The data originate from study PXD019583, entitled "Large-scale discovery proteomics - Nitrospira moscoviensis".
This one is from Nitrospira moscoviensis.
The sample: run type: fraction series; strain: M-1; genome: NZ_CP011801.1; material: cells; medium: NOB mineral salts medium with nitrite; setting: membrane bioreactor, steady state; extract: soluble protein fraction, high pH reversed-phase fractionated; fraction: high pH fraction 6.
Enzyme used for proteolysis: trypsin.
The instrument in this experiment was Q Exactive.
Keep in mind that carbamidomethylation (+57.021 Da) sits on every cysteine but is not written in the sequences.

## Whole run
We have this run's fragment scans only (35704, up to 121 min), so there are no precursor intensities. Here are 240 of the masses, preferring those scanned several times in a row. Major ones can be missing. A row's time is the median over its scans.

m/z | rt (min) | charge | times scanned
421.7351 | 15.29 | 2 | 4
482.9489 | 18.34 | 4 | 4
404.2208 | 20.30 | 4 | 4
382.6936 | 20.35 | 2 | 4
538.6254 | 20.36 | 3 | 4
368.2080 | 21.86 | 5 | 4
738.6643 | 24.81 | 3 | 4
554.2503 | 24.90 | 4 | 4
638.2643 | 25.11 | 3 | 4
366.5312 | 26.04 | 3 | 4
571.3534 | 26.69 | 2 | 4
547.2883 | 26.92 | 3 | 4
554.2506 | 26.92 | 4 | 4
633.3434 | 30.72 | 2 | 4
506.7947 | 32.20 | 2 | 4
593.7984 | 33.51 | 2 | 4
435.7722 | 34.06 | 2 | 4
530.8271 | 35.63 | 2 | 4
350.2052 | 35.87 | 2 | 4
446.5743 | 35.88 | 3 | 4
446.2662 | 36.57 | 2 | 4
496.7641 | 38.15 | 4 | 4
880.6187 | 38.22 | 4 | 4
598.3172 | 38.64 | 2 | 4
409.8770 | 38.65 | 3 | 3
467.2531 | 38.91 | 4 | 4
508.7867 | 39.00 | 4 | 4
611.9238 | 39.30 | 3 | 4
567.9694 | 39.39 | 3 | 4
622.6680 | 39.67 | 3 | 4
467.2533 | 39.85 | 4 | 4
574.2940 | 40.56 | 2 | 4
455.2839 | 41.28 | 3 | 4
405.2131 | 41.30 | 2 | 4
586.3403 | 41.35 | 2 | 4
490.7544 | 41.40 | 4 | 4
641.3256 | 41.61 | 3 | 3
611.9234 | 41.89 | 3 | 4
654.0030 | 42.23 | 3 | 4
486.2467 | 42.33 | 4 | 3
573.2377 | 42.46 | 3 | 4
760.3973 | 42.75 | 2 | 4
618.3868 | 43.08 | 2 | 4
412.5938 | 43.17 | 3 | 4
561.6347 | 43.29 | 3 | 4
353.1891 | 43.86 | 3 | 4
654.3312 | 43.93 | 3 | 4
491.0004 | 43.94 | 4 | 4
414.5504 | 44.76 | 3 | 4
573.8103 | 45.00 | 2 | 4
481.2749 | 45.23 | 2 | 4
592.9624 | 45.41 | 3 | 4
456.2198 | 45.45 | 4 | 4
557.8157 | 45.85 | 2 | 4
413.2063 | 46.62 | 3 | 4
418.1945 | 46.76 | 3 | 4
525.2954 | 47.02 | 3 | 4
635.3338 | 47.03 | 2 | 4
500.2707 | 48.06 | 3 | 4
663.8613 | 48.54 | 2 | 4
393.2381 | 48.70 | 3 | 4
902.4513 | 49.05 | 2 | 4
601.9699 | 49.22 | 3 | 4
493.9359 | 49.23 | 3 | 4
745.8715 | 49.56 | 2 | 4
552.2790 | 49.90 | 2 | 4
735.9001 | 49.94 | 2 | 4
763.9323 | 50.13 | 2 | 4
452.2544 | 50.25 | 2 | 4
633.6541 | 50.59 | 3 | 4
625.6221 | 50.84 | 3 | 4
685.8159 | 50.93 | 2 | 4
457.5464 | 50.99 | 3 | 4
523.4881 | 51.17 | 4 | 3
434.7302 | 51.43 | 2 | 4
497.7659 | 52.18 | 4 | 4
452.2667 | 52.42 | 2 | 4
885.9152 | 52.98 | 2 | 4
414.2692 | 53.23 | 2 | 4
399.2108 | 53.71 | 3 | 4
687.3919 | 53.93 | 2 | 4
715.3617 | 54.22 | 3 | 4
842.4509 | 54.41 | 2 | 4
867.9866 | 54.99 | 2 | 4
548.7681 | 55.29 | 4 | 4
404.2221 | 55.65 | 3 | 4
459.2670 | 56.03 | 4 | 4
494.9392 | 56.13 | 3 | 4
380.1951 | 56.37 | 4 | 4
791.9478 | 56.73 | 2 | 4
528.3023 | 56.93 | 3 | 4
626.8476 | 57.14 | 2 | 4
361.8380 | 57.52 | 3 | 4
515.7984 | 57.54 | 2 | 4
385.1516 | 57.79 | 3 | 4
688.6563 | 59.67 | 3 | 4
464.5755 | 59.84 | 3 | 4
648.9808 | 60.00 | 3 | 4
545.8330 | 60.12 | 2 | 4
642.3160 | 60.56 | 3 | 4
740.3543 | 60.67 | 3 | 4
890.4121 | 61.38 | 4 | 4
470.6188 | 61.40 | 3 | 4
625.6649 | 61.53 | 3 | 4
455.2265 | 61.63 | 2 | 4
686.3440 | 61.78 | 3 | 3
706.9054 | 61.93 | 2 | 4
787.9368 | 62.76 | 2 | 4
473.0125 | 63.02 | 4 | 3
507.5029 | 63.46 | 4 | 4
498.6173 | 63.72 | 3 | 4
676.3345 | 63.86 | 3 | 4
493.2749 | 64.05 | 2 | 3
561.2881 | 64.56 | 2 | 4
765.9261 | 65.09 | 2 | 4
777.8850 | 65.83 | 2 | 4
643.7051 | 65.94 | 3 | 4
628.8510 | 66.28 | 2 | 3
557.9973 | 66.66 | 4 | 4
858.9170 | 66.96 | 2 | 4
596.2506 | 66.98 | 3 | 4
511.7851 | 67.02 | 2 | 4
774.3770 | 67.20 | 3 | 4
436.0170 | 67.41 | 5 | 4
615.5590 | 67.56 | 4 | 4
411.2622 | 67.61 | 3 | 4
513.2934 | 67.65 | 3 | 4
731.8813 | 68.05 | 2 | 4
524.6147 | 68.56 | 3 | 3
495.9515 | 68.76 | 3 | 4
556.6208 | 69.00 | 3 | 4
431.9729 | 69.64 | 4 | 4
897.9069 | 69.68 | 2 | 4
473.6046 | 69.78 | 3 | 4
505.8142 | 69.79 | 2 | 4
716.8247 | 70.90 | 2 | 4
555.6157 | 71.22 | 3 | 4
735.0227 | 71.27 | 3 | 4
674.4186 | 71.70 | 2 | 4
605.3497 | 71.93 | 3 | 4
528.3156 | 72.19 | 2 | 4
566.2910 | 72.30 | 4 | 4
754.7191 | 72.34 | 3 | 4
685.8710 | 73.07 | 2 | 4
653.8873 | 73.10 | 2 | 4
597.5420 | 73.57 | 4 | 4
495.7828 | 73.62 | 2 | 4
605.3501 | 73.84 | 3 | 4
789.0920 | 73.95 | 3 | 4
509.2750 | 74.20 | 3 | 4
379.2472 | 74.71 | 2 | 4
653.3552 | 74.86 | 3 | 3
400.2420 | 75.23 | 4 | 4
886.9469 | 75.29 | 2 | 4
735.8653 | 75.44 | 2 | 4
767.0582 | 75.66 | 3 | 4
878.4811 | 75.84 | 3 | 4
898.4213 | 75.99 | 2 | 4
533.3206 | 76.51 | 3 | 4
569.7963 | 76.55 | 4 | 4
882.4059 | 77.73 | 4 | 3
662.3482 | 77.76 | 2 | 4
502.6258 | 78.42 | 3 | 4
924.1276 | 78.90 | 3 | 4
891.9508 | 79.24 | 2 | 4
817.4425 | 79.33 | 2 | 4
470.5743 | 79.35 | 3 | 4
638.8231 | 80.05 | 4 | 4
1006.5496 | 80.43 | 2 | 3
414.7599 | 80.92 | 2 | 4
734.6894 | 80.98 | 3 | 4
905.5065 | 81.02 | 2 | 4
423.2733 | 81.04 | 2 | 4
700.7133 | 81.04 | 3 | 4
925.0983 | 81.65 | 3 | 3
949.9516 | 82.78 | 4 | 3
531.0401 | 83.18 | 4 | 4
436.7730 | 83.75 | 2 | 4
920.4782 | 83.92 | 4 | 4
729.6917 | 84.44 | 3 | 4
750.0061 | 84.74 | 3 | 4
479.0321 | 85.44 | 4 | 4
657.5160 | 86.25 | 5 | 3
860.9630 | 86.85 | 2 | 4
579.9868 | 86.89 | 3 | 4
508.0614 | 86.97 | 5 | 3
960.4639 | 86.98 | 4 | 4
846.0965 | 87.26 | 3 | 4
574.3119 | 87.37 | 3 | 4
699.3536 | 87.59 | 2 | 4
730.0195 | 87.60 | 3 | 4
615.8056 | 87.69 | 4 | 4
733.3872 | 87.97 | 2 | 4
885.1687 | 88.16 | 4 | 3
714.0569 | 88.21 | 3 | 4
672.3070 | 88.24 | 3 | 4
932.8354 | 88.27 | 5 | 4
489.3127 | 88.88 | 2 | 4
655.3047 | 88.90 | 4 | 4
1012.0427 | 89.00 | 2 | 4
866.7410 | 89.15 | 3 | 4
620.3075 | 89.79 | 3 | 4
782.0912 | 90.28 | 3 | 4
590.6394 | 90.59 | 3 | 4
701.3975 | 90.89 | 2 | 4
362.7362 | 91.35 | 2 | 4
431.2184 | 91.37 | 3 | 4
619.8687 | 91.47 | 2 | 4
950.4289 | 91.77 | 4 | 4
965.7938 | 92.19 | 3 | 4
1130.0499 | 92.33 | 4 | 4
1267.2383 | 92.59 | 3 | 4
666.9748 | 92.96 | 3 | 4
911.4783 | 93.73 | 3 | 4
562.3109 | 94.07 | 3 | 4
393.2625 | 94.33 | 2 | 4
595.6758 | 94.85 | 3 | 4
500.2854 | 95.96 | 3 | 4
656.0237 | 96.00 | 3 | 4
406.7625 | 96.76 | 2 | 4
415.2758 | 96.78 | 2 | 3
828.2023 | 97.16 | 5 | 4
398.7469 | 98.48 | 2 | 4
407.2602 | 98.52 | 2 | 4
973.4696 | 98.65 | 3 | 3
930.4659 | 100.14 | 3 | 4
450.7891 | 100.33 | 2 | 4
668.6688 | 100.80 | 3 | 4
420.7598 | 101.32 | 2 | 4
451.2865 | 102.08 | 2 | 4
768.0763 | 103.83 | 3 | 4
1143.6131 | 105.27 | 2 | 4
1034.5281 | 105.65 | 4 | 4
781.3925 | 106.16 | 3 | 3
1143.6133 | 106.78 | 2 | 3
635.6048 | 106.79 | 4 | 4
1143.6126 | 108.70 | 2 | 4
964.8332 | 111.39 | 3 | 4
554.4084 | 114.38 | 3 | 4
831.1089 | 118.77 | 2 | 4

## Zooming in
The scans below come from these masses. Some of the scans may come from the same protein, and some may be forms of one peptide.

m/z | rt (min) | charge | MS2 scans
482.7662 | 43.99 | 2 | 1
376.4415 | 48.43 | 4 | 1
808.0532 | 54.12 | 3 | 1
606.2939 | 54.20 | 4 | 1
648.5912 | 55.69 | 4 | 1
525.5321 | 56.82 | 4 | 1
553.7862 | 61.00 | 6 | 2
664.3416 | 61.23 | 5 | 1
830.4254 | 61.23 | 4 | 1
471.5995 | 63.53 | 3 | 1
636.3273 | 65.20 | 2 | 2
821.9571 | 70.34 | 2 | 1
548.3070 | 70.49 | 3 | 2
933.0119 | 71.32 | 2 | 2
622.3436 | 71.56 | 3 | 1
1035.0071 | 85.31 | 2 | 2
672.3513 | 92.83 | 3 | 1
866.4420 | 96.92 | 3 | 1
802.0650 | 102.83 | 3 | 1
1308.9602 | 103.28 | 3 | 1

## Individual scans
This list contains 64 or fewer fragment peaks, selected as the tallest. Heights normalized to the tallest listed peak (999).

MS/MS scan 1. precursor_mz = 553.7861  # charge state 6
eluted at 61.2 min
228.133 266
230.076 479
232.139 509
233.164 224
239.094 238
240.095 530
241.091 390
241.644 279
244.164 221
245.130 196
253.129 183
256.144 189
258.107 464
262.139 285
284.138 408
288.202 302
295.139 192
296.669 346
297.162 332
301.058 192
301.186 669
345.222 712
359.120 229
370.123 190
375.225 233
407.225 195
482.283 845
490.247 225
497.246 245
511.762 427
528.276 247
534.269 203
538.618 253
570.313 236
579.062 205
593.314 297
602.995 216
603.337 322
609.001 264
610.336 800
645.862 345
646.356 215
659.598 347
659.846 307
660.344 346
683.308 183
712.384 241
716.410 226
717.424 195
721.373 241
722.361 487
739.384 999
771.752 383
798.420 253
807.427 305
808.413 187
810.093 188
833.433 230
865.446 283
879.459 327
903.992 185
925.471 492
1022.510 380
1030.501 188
Best candidate: LNDEPIHAN[Deamidated]GRPADARPVIAVSPWEQHLGR picked at isotope +1 [0.80]
Peaks accounted for: 228.133 b_2 | 232.139 y_2 | 241.644 y_4++ | 258.107 internal ADA | 297.162 y_5-NH3++ | 345.222 y_3 | 359.120 internal NDE | 482.283 y_4 | 511.762 y_8++ | 593.314 y_5-NH3 | 610.336 y_5 | 721.373 y_6-H2O | 722.361 y_6-NH3 | 739.384 y_6 | 833.433 y_23+++ | 1022.510 y_8

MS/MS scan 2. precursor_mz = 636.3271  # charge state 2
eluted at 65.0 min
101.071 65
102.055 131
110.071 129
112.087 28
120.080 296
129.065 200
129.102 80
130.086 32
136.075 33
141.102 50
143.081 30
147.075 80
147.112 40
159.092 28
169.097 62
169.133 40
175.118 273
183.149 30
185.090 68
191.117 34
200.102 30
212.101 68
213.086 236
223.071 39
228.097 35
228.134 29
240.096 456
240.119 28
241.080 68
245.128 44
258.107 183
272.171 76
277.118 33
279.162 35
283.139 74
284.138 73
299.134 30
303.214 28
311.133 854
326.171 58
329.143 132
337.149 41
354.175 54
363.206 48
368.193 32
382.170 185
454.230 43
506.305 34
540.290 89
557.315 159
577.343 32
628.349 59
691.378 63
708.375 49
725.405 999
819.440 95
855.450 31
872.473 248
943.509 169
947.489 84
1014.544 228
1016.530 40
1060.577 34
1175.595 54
Best candidate: EQAAFPAPWVR [0.99]
Peaks accounted for: 101.071 imm(Q) | 102.055 a_1 | 112.087 imm(R-NH3) | 120.080 imm(F) | 141.102 internal PA-CO | 143.081 internal AA | 159.092 imm(W) | 169.097 internal PA | 175.118 y_1 | 200.102 internal QA | 240.096 b_2-H2O | 241.080 b_2-NH3 | 245.128 internal FP | 258.107 b_2 | 284.138 internal PW | 311.133 b_3-H2O | 329.143 b_3 | 363.206 y_6++ | 382.170 b_4-H2O | 540.290 y_4-NH3 | 557.315 y_4 | 628.349 y_5 | 708.375 y_6-NH3 | 725.405 y_6 | 855.450 y_7-NH3 | 872.473 y_7 | 943.509 y_8 | 1014.544 y_9

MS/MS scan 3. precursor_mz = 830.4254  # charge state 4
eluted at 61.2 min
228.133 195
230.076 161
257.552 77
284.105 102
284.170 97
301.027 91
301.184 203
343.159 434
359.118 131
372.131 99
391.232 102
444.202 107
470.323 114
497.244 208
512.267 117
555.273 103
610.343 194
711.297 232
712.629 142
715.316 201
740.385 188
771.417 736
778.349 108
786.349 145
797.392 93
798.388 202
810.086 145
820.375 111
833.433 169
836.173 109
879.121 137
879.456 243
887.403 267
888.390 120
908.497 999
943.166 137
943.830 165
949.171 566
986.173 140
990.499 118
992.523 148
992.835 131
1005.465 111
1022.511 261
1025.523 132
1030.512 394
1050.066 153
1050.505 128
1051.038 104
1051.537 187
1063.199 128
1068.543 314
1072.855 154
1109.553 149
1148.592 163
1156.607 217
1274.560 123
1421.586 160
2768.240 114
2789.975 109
Best candidate: LNDEPIHAN[Deamidated]GRPADARPVIAVSPWEQHLGR picked at isotope +2 [0.90]
Peaks accounted for: 228.133 b_2 | 230.076 internal ND | 343.159 b_3 | 359.118 internal NDE | 555.273 y_9++ | 610.343 y_5 | 771.417 y_21+++ | 778.349 b_15-NH3++ | 833.433 y_23+++ | 879.121 y_24+++ | 879.456 y_24+++ M+1 | 908.497 y_16++ | 949.171 y_26+++ | 992.523 y_18-H2O++ | 1005.465 b_9 | 1022.511 y_8 | 1030.512 y_28+++ | 1050.066 y_19++ | 1068.543 y_29+++ | 1109.553 y_9 | 1156.607 y_21++

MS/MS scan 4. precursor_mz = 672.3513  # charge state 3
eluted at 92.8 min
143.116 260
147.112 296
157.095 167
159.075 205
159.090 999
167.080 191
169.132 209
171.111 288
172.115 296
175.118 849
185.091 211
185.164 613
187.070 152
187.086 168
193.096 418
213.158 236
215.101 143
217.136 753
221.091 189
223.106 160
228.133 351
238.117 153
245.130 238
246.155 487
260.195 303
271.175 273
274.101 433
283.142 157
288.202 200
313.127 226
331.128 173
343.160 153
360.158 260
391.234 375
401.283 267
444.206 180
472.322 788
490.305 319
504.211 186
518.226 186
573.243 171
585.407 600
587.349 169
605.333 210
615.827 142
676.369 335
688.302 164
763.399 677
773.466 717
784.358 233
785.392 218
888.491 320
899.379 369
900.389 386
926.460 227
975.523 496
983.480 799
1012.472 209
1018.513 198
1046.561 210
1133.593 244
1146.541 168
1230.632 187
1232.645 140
Best candidate: LVDTGGLEPSASDGMLALIR [0.99]
Peaks accounted for: 175.118 y_1 | 185.164 a_2 | 213.158 b_2 | 228.133 internal GGL | 271.175 y_2-NH3 | 274.101 internal DTG | 288.202 y_2 | 343.160 internal PSAS | 401.283 y_3 | 472.322 y_4 | 585.407 y_5 | 615.827 y_12++ | 773.466 y_7 | 785.392 b_8 | 888.491 y_8 | 975.523 y_9 | 1046.561 y_10 | 1133.593 y_11 | 1230.632 y_12

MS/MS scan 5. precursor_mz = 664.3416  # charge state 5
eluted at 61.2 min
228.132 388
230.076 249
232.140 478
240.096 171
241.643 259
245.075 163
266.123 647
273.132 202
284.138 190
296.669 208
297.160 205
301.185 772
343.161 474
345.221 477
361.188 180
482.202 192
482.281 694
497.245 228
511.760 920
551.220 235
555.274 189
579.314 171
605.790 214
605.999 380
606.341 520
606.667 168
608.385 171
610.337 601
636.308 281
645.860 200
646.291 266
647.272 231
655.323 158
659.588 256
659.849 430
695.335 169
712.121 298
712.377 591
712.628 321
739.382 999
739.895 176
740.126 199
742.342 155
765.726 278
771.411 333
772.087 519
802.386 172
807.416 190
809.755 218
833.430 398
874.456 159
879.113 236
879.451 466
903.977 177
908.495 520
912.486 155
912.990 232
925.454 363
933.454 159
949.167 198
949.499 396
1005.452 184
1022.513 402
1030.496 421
Best candidate: LNDEPIHAN[Deamidated]GRPADARPVIAVSPWEQHLGR picked at isotope +1 [0.90]
Peaks accounted for: 228.132 b_2 | 230.076 internal ND | 232.140 y_2 | 241.643 y_4++ | 245.075 internal DE | 266.123 internal QH | 284.138 internal PW | 297.160 y_5-NH3++ | 343.161 b_3 | 345.221 y_3 | 361.188 y_6-H2O++ | 482.281 y_4 | 511.760 y_8++ | 555.274 y_9++ | 605.999 y_16+++ | 610.337 y_5 | 739.382 y_6 | 742.342 b_14-H2O++ | 765.726 b_22+++ | 771.411 y_21+++ | 809.755 y_22+++ | 833.430 y_23+++ | 879.113 y_24+++ | 879.451 y_24+++ M+1 | 908.495 y_16++ | 925.454 y_7 | 949.167 y_26+++ | 949.499 y_26+++ M+1 | 1005.452 b_9 | 1022.513 y_8

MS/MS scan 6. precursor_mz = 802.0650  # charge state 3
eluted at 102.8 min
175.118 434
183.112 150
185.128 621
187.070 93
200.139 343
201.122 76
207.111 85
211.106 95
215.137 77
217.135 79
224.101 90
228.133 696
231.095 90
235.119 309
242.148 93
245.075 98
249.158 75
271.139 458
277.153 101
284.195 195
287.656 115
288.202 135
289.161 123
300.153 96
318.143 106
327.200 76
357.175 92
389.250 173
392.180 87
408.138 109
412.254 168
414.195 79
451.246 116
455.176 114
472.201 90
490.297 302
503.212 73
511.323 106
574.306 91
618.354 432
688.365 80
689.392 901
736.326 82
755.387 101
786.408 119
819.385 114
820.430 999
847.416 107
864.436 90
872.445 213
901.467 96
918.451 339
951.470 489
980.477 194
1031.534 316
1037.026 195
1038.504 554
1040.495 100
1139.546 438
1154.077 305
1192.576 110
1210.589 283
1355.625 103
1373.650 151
Best candidate: AIVQVEDYLYATSMMAQTTLR [0.99]
Peaks accounted for: 175.118 y_1 | 185.128 b_2 | 200.139 internal VQ-CO | 215.137 internal TL | 228.133 internal VQ | 245.075 internal ED | 249.158 internal YL-CO | 277.153 internal YL | 284.195 b_3 | 288.202 y_2 | 327.200 internal VQV | 357.175 internal QVE | 389.250 y_3 | 392.180 internal DYL | 408.138 internal EDY | 412.254 b_4 | 472.201 internal QVED | 490.297 y_4 | 511.323 b_5 | 618.354 y_5 | 689.392 y_6 | 755.387 b_7 | 820.430 y_7 | 918.451 b_8 | 951.470 y_8 | 1031.534 b_9 | 1038.504 y_9 | 1139.546 y_10 | 1192.576 y_11-H2O | 1210.589 y_11 | 1373.650 y_12

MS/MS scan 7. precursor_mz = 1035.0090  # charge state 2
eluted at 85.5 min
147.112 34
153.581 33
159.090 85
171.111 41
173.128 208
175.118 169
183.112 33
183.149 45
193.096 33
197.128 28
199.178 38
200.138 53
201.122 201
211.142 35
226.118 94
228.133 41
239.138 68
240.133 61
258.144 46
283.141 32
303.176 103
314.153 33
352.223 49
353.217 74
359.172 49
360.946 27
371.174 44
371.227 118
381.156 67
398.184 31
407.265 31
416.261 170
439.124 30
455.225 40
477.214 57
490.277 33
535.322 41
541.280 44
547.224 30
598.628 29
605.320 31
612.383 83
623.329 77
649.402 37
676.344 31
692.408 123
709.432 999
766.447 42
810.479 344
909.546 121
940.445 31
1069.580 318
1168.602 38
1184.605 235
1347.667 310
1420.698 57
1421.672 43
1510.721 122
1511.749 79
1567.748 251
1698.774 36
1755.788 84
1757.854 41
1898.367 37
Best candidate: SLIGMGYYDCVTPPVIQR [0.98]
Peaks accounted for: 171.111 internal IG | 173.128 a_2 | 175.118 y_1 | 183.112 b_2-H2O | 197.128 internal PV | 201.122 b_2 | 303.176 y_2 | 353.217 b_4-H2O | 359.172 internal IGMG | 371.227 b_4 | 407.265 internal PPVI | 416.261 y_3 | 439.124 internal YDC | 535.322 internal PPVIQ | 541.280 b_6-H2O | 612.383 y_5 | 692.408 y_6-NH3 | 709.432 y_6 | 810.479 y_7 | 909.546 y_8 | 1069.580 y_9 | 1184.605 y_10 | 1347.667 y_11 | 1510.721 y_12 | 1567.748 y_13

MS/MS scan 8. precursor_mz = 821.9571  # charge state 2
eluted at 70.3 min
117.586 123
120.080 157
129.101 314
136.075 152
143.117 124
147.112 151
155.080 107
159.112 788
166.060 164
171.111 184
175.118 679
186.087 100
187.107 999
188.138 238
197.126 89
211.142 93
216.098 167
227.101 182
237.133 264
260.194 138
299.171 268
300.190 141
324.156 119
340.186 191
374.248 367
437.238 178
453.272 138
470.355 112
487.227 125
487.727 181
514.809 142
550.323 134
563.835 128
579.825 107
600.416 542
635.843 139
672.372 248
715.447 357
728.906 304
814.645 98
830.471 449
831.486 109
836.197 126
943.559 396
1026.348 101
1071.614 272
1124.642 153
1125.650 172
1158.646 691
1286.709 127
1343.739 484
Best candidate: SVLGQSQLDDLLAKR [0.99]
Peaks accounted for: 143.117 internal LG-CO | 159.112 a_2 | 171.111 internal LG | 175.118 y_1 | 186.087 internal GQ | 187.107 b_2 | 216.098 internal QS | 299.171 internal LGQ | 300.190 b_3 | 374.248 y_3 | 579.825 y_10++ | 600.416 y_5 | 672.372 y_12++ | 715.447 y_6 | 728.906 y_13++ | 830.471 y_7 | 943.559 y_8 | 1071.614 y_9 | 1158.646 y_10 | 1286.709 y_11 | 1343.739 y_12

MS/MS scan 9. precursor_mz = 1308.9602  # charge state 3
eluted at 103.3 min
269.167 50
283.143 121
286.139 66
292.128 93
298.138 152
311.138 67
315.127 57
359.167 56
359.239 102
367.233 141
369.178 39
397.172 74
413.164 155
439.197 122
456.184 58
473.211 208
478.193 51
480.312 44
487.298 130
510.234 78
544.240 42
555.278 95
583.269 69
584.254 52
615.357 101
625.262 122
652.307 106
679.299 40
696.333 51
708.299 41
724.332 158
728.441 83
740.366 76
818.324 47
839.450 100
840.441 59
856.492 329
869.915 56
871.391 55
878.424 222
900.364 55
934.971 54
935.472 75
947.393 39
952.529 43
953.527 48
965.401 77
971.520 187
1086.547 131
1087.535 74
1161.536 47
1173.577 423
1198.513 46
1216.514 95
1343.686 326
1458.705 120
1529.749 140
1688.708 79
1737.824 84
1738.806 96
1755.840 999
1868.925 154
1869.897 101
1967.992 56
Best candidate: FYQADVFTDEPFGGNPVAVIPEADGLSDDQLQQIAR picked at isotope +2 [0.98]
Peaks accounted for: 283.143 a_2 | 286.139 internal ADV | 292.128 internal YQ | 298.138 internal PEA | 311.138 b_2 | 315.127 internal QAD | 359.167 internal PFGG | 359.239 y_3 | 367.233 internal PVAV | 413.164 internal PEAD | 439.197 b_3 | 473.211 internal PFGGN | 478.193 internal YQAD | 480.312 internal PVAVI | 487.298 y_4 | 510.234 b_4 | 583.269 internal PEADGL | 615.357 y_5 | 625.262 b_5 | 696.333 a_6 | 724.332 b_6 | 728.441 y_6 | 856.492 y_7 | 869.915 y_16-NH3++ | 871.391 b_7 | 878.424 y_16++ | 934.971 y_17++ | 935.472 y_17++ M+1 | 953.527 y_8-H2O | 971.520 y_8 | 1086.547 y_9 | 1173.577 y_10 | 1198.513 b_10-H2O | 1216.514 b_10 | 1343.686 y_12 | 1458.705 y_13 | 1529.749 y_14 | 1688.708 b_15 | 1737.824 y_16-H2O | 1738.806 y_16-NH3 | 1755.840 y_16 | 1868.925 y_17 | 1967.992 y_18

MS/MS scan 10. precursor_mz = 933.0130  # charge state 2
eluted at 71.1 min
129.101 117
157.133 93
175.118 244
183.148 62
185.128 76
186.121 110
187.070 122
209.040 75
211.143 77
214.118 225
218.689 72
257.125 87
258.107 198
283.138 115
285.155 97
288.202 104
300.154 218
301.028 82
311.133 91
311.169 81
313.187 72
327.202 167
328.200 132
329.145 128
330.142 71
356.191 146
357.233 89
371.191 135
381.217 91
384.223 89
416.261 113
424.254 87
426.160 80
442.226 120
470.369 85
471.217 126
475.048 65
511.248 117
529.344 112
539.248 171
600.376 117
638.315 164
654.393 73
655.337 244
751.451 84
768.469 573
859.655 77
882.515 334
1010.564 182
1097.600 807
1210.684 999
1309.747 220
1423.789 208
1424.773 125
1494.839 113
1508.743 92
Best candidate: LADAANVISQNPAALQLR [0.99]
Peaks accounted for: 157.133 a_2 | 175.118 y_1 | 185.128 b_2 | 186.121 internal NV-CO | 187.070 internal AD | 214.118 internal NV | 257.125 internal AAN | 258.107 internal ADA | 283.138 internal NPA | 285.155 internal ANV | 288.202 y_2 | 300.154 b_3 | 313.187 internal ALQ | 327.202 internal NVI | 329.145 internal ADAA | 330.142 internal SQN | 356.191 internal AANV | 371.191 b_4 | 384.223 internal AALQ | 416.261 y_3 | 442.226 b_5 | 529.344 y_4 | 539.248 b_6-NH3 | 600.376 y_5 | 638.315 b_7-NH3 | 654.393 y_6-NH3 | 655.337 b_7 | 751.451 y_7-NH3 | 768.469 y_7 | 882.515 y_8 | 1010.564 y_9 | 1097.600 y_10 | 1210.684 y_11 | 1309.747 y_12 | 1423.789 y_13 | 1494.839 y_14

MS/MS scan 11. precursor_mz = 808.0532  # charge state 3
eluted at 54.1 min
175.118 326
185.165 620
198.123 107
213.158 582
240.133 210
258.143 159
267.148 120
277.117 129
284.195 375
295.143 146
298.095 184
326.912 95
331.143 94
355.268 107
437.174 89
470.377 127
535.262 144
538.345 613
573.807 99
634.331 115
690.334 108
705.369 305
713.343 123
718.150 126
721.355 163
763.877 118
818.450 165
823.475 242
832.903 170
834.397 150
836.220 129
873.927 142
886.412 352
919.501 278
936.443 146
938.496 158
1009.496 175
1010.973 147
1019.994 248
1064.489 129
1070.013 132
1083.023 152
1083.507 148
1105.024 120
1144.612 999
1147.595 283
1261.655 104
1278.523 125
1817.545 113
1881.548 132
Best candidate: KEFFVSQDCHPQTIAVMQTR [0.98]
Peaks accounted for: 175.118 y_1 | 240.133 b_2-H2O | 258.143 b_2 | 535.262 y_4 | 634.331 y_5 | 705.369 y_6 | 721.355 y_12++ | 818.450 y_7 | 834.397 y_14-NH3++ | 886.412 y_15++ | 919.501 y_8 | 1009.496 y_17++ | 1083.023 y_18++ | 1144.612 y_10
Probable second peptide in the scan: LVAVCLTHGHADHADGLDHLLR/3 at m/z 807.41, with 213.158 b_2 | 284.195 b_3 | 538.345 y_4 | 823.475 y_7 | 938.496 y_8

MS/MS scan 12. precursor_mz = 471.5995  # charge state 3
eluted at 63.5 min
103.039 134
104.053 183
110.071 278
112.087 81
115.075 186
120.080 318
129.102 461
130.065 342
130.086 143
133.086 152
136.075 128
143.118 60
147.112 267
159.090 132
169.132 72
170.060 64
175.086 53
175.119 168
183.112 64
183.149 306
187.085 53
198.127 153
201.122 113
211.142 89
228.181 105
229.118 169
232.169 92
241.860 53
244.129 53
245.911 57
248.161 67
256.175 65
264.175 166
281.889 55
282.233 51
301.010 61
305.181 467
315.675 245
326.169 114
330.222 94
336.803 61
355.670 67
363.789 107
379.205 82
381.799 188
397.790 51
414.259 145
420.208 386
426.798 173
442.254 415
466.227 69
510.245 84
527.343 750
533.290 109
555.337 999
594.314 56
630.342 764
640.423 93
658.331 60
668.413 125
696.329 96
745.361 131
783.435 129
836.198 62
Best candidate: RVWIIDPIDGTK [0.99]
Peaks accounted for: 112.087 imm(R-NH3) | 120.080 b_2-NH3++ | 129.102 y_1-H2O | 130.086 y_1-NH3 | 147.112 y_1 | 159.090 imm(W) | 183.149 internal PI-CO | 201.122 internal ID-CO | 211.142 internal PI | 228.181 a_2 | 229.118 internal ID | 248.161 y_2 | 256.175 b_2 | 305.181 y_3 | 315.675 y_6++ | 326.169 internal IDP | 414.259 a_3 | 420.208 y_4 | 442.254 b_3 | 527.343 a_4 | 533.290 y_5 | 555.337 b_4 | 630.342 y_6

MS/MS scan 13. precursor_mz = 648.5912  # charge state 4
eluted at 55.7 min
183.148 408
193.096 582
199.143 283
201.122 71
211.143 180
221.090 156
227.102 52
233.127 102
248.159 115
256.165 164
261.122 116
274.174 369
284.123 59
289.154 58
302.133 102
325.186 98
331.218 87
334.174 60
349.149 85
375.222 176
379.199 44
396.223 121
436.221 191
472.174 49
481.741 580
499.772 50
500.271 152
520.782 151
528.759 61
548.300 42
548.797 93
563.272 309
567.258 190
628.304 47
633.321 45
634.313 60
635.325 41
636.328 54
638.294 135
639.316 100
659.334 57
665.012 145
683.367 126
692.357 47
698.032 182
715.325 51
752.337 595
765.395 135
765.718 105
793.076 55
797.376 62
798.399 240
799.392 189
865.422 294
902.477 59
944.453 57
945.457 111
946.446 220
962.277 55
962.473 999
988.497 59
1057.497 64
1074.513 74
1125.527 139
Best candidate: VVVSDVPGTTRDPIDSLVTHGDRR [0.90]
Peaks accounted for: 199.143 b_2 | 331.218 y_2 | 500.271 b_5 | 520.782 y_9++ | 665.012 y_18+++ | 683.367 y_12++ | 698.032 y_19+++ | 765.395 y_21+++ | 798.399 y_22+++ | 988.497 y_18-NH3++
Probable second peptide in the scan: AVYPINAMGMTK/2 at m/z 648.33, with 248.159 y_2 | 334.174 b_3 | 379.199 y_3 | 436.221 y_4 | 567.258 y_5 | 638.294 y_6 | 752.337 y_7 | 865.422 y_8 | 962.473 y_9

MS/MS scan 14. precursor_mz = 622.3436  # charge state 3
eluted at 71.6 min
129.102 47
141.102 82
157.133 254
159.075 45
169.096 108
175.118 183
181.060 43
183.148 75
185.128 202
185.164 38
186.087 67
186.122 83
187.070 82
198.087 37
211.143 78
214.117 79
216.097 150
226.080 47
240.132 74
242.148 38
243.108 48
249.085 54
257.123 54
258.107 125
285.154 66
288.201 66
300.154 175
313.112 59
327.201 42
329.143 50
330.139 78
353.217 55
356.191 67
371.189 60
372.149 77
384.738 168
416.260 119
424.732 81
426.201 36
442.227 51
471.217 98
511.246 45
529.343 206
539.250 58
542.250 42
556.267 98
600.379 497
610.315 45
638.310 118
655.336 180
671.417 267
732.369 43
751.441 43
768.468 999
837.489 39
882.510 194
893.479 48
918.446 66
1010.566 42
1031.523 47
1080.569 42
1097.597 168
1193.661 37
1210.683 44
The same neutral mass as scan 10, in a different charge state and at about the same time. Shared peaks include that scan's y_3, y_4, y_5, y_7, y_8, y_9, y_10 and y_11.
Best candidate: LADAANVISQNPAALQLR [0.99]
Peaks accounted for: 141.102 internal PA-CO | 157.133 a_2 | 159.075 internal AD-CO | 169.096 internal PA | 175.118 y_1 | 185.128 b_2 | 186.087 internal AN | 186.122 internal NV-CO | 187.070 internal AD | 198.087 internal SQ-H2O | 214.117 internal NV | 216.097 internal SQ | 240.132 internal PAA | 242.148 internal LQ | 243.108 internal QN | 257.123 internal AAN | 258.107 internal ADA | 285.154 internal ANV | 288.201 y_2 | 300.154 b_3 | 327.201 internal NVI | 329.143 internal ADAA | 330.139 internal SQN | 353.217 internal PAAL | 356.191 internal AANV | 371.189 b_4 | 372.149 internal DAAN | 384.738 y_7++ | 416.260 y_3 | 442.227 b_5 | 529.343 y_4 | 556.267 b_6 | 600.379 y_5 | 638.310 b_7-NH3 | 655.336 b_7 | 671.417 y_6 | 751.441 y_7-NH3 | 768.468 y_7 | 882.510 y_8 | 1010.566 y_9 | 1080.569 y_10-NH3 | 1097.597 y_10 | 1193.661 y_11-NH3 | 1210.683 y_11

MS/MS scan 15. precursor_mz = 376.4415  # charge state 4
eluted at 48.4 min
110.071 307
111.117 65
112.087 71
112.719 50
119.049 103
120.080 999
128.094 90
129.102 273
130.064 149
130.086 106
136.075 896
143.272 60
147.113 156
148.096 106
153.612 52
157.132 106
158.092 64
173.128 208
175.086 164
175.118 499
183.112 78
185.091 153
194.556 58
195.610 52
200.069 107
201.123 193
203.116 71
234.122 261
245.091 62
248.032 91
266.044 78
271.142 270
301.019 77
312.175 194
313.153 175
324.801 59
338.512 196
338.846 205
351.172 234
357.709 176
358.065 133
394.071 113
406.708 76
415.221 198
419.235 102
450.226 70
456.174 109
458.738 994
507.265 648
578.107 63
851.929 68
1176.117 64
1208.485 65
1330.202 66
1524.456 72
Best candidate: NFLDPSDRFVHR [0.99]
Peaks accounted for: 110.071 imm(H) | 112.087 imm(R-NH3) | 120.080 imm(F) | 158.092 y_1-NH3 | 175.118 y_1 | 185.091 internal PS | 234.122 a_2 | 245.091 b_2-NH3 | 312.175 y_2 | 338.512 y_8+++ | 338.846 y_8+++ M+1 | 357.709 y_5++ | 406.708 y_6-NH3++ | 415.221 y_6++ | 450.226 y_7-NH3++ | 458.738 y_7++ | 507.265 y_8++

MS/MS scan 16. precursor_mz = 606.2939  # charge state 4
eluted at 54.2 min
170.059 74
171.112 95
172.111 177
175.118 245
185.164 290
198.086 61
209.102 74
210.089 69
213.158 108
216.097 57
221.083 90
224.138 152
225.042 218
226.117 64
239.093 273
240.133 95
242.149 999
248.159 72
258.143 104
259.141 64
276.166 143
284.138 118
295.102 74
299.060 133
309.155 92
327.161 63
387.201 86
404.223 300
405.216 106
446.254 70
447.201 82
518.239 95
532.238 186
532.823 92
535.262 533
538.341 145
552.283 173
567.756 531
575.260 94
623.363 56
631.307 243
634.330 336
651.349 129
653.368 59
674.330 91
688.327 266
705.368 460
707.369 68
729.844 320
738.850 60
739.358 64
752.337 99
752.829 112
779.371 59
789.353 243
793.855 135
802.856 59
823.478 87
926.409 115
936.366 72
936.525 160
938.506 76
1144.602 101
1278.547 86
Same neutral mass as scan 11, at another charge and at about the same time. Shared peaks include that scan's b_2, y_1, y_4, y_5, y_6 and y_10.
Best candidate: KEFFVSQDCHPQTIAVMQTR [0.99]
Peaks accounted for: 175.118 y_1 | 240.133 b_2-H2O | 258.143 b_2 | 259.141 y_2-NH3 | 276.166 y_2 | 309.155 y_5-NH3++ | 387.201 b_3-H2O | 404.223 y_3 | 405.216 b_3 | 518.239 y_4-NH3 | 535.262 y_4 | 552.283 b_4 | 634.330 y_5 | 651.349 b_5 | 705.368 y_6 | 752.337 b_12++ | 793.855 b_13-H2O++ | 802.856 b_13++ | 1144.602 y_10 | 1278.547 b_10
Probable second peptide in the scan: LVAVCLTHGHADHADGLDHLLR/4 at m/z 605.81, with 213.158 b_2 | 538.341 y_4 | 653.368 y_5 | 823.478 y_7 | 938.506 y_8

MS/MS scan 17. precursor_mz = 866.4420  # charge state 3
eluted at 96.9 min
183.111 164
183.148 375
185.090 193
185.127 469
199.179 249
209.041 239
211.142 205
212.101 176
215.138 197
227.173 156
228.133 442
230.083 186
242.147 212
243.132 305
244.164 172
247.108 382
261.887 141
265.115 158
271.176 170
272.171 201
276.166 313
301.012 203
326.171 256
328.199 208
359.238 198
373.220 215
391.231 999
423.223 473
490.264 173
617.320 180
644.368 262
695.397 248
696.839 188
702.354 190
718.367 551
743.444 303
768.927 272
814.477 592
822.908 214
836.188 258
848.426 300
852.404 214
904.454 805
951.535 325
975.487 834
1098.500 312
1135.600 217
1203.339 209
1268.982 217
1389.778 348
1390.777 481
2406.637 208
Best candidate: VM[Oxidation]QECNIGLFPVELHAVAGLVER [0.90]
Peaks accounted for: 183.111 b_2-CH4SO | 247.108 b_2 | 644.368 y_6 | 695.397 y_13++ | 743.444 y_7 | 768.927 y_14++ | 814.477 y_8 | 951.535 y_9 | 1389.778 y_13 | 1390.777 y_13 M+1

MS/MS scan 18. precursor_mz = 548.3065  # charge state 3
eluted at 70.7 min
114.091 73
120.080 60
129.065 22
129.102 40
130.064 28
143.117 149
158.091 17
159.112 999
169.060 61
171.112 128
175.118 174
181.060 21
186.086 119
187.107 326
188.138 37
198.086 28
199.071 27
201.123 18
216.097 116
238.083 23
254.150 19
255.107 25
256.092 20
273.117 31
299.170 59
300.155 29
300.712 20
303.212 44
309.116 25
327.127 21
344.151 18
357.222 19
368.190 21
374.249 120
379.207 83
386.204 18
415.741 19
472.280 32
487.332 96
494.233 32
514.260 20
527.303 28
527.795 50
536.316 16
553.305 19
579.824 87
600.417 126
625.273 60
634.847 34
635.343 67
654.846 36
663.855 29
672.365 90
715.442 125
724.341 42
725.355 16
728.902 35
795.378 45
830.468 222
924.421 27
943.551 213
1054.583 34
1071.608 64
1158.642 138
The same neutral mass as scan 8, in a different charge state and at about the same time. Recurring here: that scan's y_6, y_7, y_8, y_9, y_10, y_10++, y_12++ and y_13++.
Best candidate: SVLGQSQLDDLLAKR [0.99]
Peaks accounted for: 143.117 internal LG-CO | 158.091 y_1-NH3 | 159.112 a_2 | 171.112 internal LG | 175.118 y_1 | 186.086 internal GQ | 187.107 b_2 | 198.086 internal QS-H2O | 216.097 internal QS | 255.107 internal GQS-H2O | 273.117 internal GQS | 299.170 internal LGQ | 300.712 y_5++ | 303.212 y_2 | 357.222 y_3-NH3 | 374.249 y_3 | 386.204 internal LGQS | 415.741 y_7++ | 472.280 y_8++ | 487.332 y_4 | 527.303 y_9-H2O++ | 527.795 y_9-NH3++ | 579.824 y_10++ | 600.417 y_5 | 634.847 y_11-H2O++ | 635.343 y_11-NH3++ | 663.855 y_12-NH3++ | 672.365 y_12++ | 715.442 y_6 | 728.902 y_13++ | 830.468 y_7 | 943.551 y_8 | 1054.583 y_9-NH3 | 1071.608 y_9 | 1158.642 y_10

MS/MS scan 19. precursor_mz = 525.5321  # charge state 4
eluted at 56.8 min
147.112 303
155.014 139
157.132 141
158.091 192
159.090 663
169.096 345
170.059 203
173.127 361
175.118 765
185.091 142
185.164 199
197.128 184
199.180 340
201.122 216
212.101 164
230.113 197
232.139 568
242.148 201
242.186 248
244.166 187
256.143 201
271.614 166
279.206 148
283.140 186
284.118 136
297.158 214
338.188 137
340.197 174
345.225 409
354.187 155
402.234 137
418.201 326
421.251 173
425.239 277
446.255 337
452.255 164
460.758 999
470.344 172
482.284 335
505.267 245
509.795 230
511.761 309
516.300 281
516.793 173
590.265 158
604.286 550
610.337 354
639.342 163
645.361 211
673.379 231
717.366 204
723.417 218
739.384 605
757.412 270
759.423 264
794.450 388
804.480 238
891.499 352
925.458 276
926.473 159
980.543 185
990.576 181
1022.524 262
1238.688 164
Best candidate: PADARPVIAVSPWEQHLGR [0.99]
Peaks accounted for: 158.091 y_1-NH3 | 159.090 imm(W) | 169.096 b_2 | 175.118 y_1 | 232.139 y_2 | 297.158 y_5-NH3++ | 345.225 y_3 | 446.255 b_9++ | 482.284 y_4 | 511.761 y_8++ | 610.337 y_5 | 739.384 y_6 | 891.499 b_9 | 925.458 y_7 | 990.576 b_10 | 1022.524 y_8

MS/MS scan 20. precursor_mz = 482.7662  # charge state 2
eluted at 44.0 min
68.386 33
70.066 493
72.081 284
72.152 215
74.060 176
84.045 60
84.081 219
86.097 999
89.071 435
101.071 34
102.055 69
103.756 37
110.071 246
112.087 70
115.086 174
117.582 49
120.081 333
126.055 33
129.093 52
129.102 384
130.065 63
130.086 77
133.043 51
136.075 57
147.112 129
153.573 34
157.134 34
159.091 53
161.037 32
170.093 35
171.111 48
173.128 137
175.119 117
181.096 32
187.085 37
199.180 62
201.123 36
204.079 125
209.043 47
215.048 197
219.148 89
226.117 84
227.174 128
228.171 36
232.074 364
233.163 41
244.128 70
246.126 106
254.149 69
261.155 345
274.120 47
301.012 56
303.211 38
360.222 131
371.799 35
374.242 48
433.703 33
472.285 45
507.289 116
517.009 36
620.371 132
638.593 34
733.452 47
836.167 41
Best candidate: ACILFVNK [0.99]
Peaks accounted for: 72.081 imm(V) | 84.081 imm(K-NH3) | 86.097 imm(L/I) | 120.081 imm(F) | 129.102 y_1-H2O | 130.086 y_1-NH3 | 133.043 imm(C(cam)) | 147.112 y_1 | 199.180 internal IL-CO | 204.079 a_2 | 227.174 internal IL | 232.074 b_2 | 244.128 y_2-NH3 | 246.126 internal CI-CO | 254.149 y_4++ | 261.155 y_2 | 274.120 internal CI | 360.222 y_3 | 374.242 internal ILF | 507.289 y_4 | 620.371 y_5 | 733.452 y_6

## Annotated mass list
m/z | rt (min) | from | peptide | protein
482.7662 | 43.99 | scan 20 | ACILFVNK | der
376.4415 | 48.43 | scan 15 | NFLDPSDRFVHR | gcvP
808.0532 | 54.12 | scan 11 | KEFFVSQDCHPQTIAVMQTR | gcvP
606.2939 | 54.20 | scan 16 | KEFFVSQDCHPQTIAVMQTR | gcvP
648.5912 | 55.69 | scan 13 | VVVSDVPGTTRDPIDSLVTHGDRR | der
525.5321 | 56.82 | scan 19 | PADARPVIAVSPWEQHLGR | Putative Inositol-phosphate phosphatase (A0A0K2GJQ6)
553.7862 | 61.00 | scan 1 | LNDEPIHAN[Deamidated]GRPADARPVIAVSPWEQHLGR picked at isotope +1 (uncertain) | Putative Inositol-phosphate phosphatase (A0A0K2GJQ6), if the peptide is right
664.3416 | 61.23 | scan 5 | LNDEPIHAN[Deamidated]GRPADARPVIAVSPWEQHLGR picked at isotope +1 | Putative Inositol-phosphate phosphatase (A0A0K2GJQ6)
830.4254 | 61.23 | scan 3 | LNDEPIHAN[Deamidated]GRPADARPVIAVSPWEQHLGR picked at isotope +2 | Putative Inositol-phosphate phosphatase (A0A0K2GJQ6)
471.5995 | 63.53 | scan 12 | RVWIIDPIDGTK | Putative Inositol-phosphate phosphatase (A0A0K2GJQ6)
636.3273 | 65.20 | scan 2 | EQAAFPAPWVR | gcvP
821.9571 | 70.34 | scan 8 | SVLGQSQLDDLLAKR | Protein QmcA (A0A0K2G754)
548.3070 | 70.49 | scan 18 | SVLGQSQLDDLLAKR | Protein QmcA (A0A0K2G754)
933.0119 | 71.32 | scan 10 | LADAANVISQNPAALQLR | Protein QmcA (A0A0K2G754)
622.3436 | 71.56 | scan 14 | LADAANVISQNPAALQLR | Protein QmcA (A0A0K2G754)
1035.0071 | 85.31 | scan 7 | SLIGMGYYDCVTPPVIQR | gcvP
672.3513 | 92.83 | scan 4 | LVDTGGLEPSASDGMLALIR | der
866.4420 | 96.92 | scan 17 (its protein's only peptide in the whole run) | VM[Oxidation]QECNIGLFPVELHAVAGLVER | yddE (rests on one peptide)
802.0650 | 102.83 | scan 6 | AIVQVEDYLYATSMMAQTTLR | Protein QmcA (A0A0K2G754)
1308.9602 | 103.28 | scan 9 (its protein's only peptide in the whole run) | FYQADVFTDEPFGGNPVAVIPEADGLSDDQLQQIAR picked at isotope +2 | yddE (rests on one peptide)

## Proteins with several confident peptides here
- Scans 2, 7, 11, 15 and 16: 4 peptides of Glycine dehydrogenase (decarboxylating) (gcvP, A0A0K2G6R6). These scans cover residues 5-16, 82-99, 172-191 and 920-930 of its 962 residues.
- Scans 3, 5, 12 and 19: 3 peptides of Putative Inositol-phosphate phosphatase (NITMOv2_4820, A0A0K2GJQ6). These scans cover residues 80-91 and 136-165 of its 262 residues. Scan 1 may belong here too.
- Scans 4, 13 and 20: 3 peptides of GTPase Der (der, A0A0K2GJ36). These scans cover residues 66-85, 213-236 and 300-307 of its 450 residues.
- Scans 6, 8, 10, 14 and 18: 3 peptides of Protein QmcA (NITMOv2_0375, A0A0K2G754). These scans cover residues 100-135 and 202-219 of its 254 residues.
- Scans 9 and 17: 2 peptides of Putative isomerase (yddE, A0A0K2GC12). These scans cover residues 9-44 and 104-126 of its 309 residues.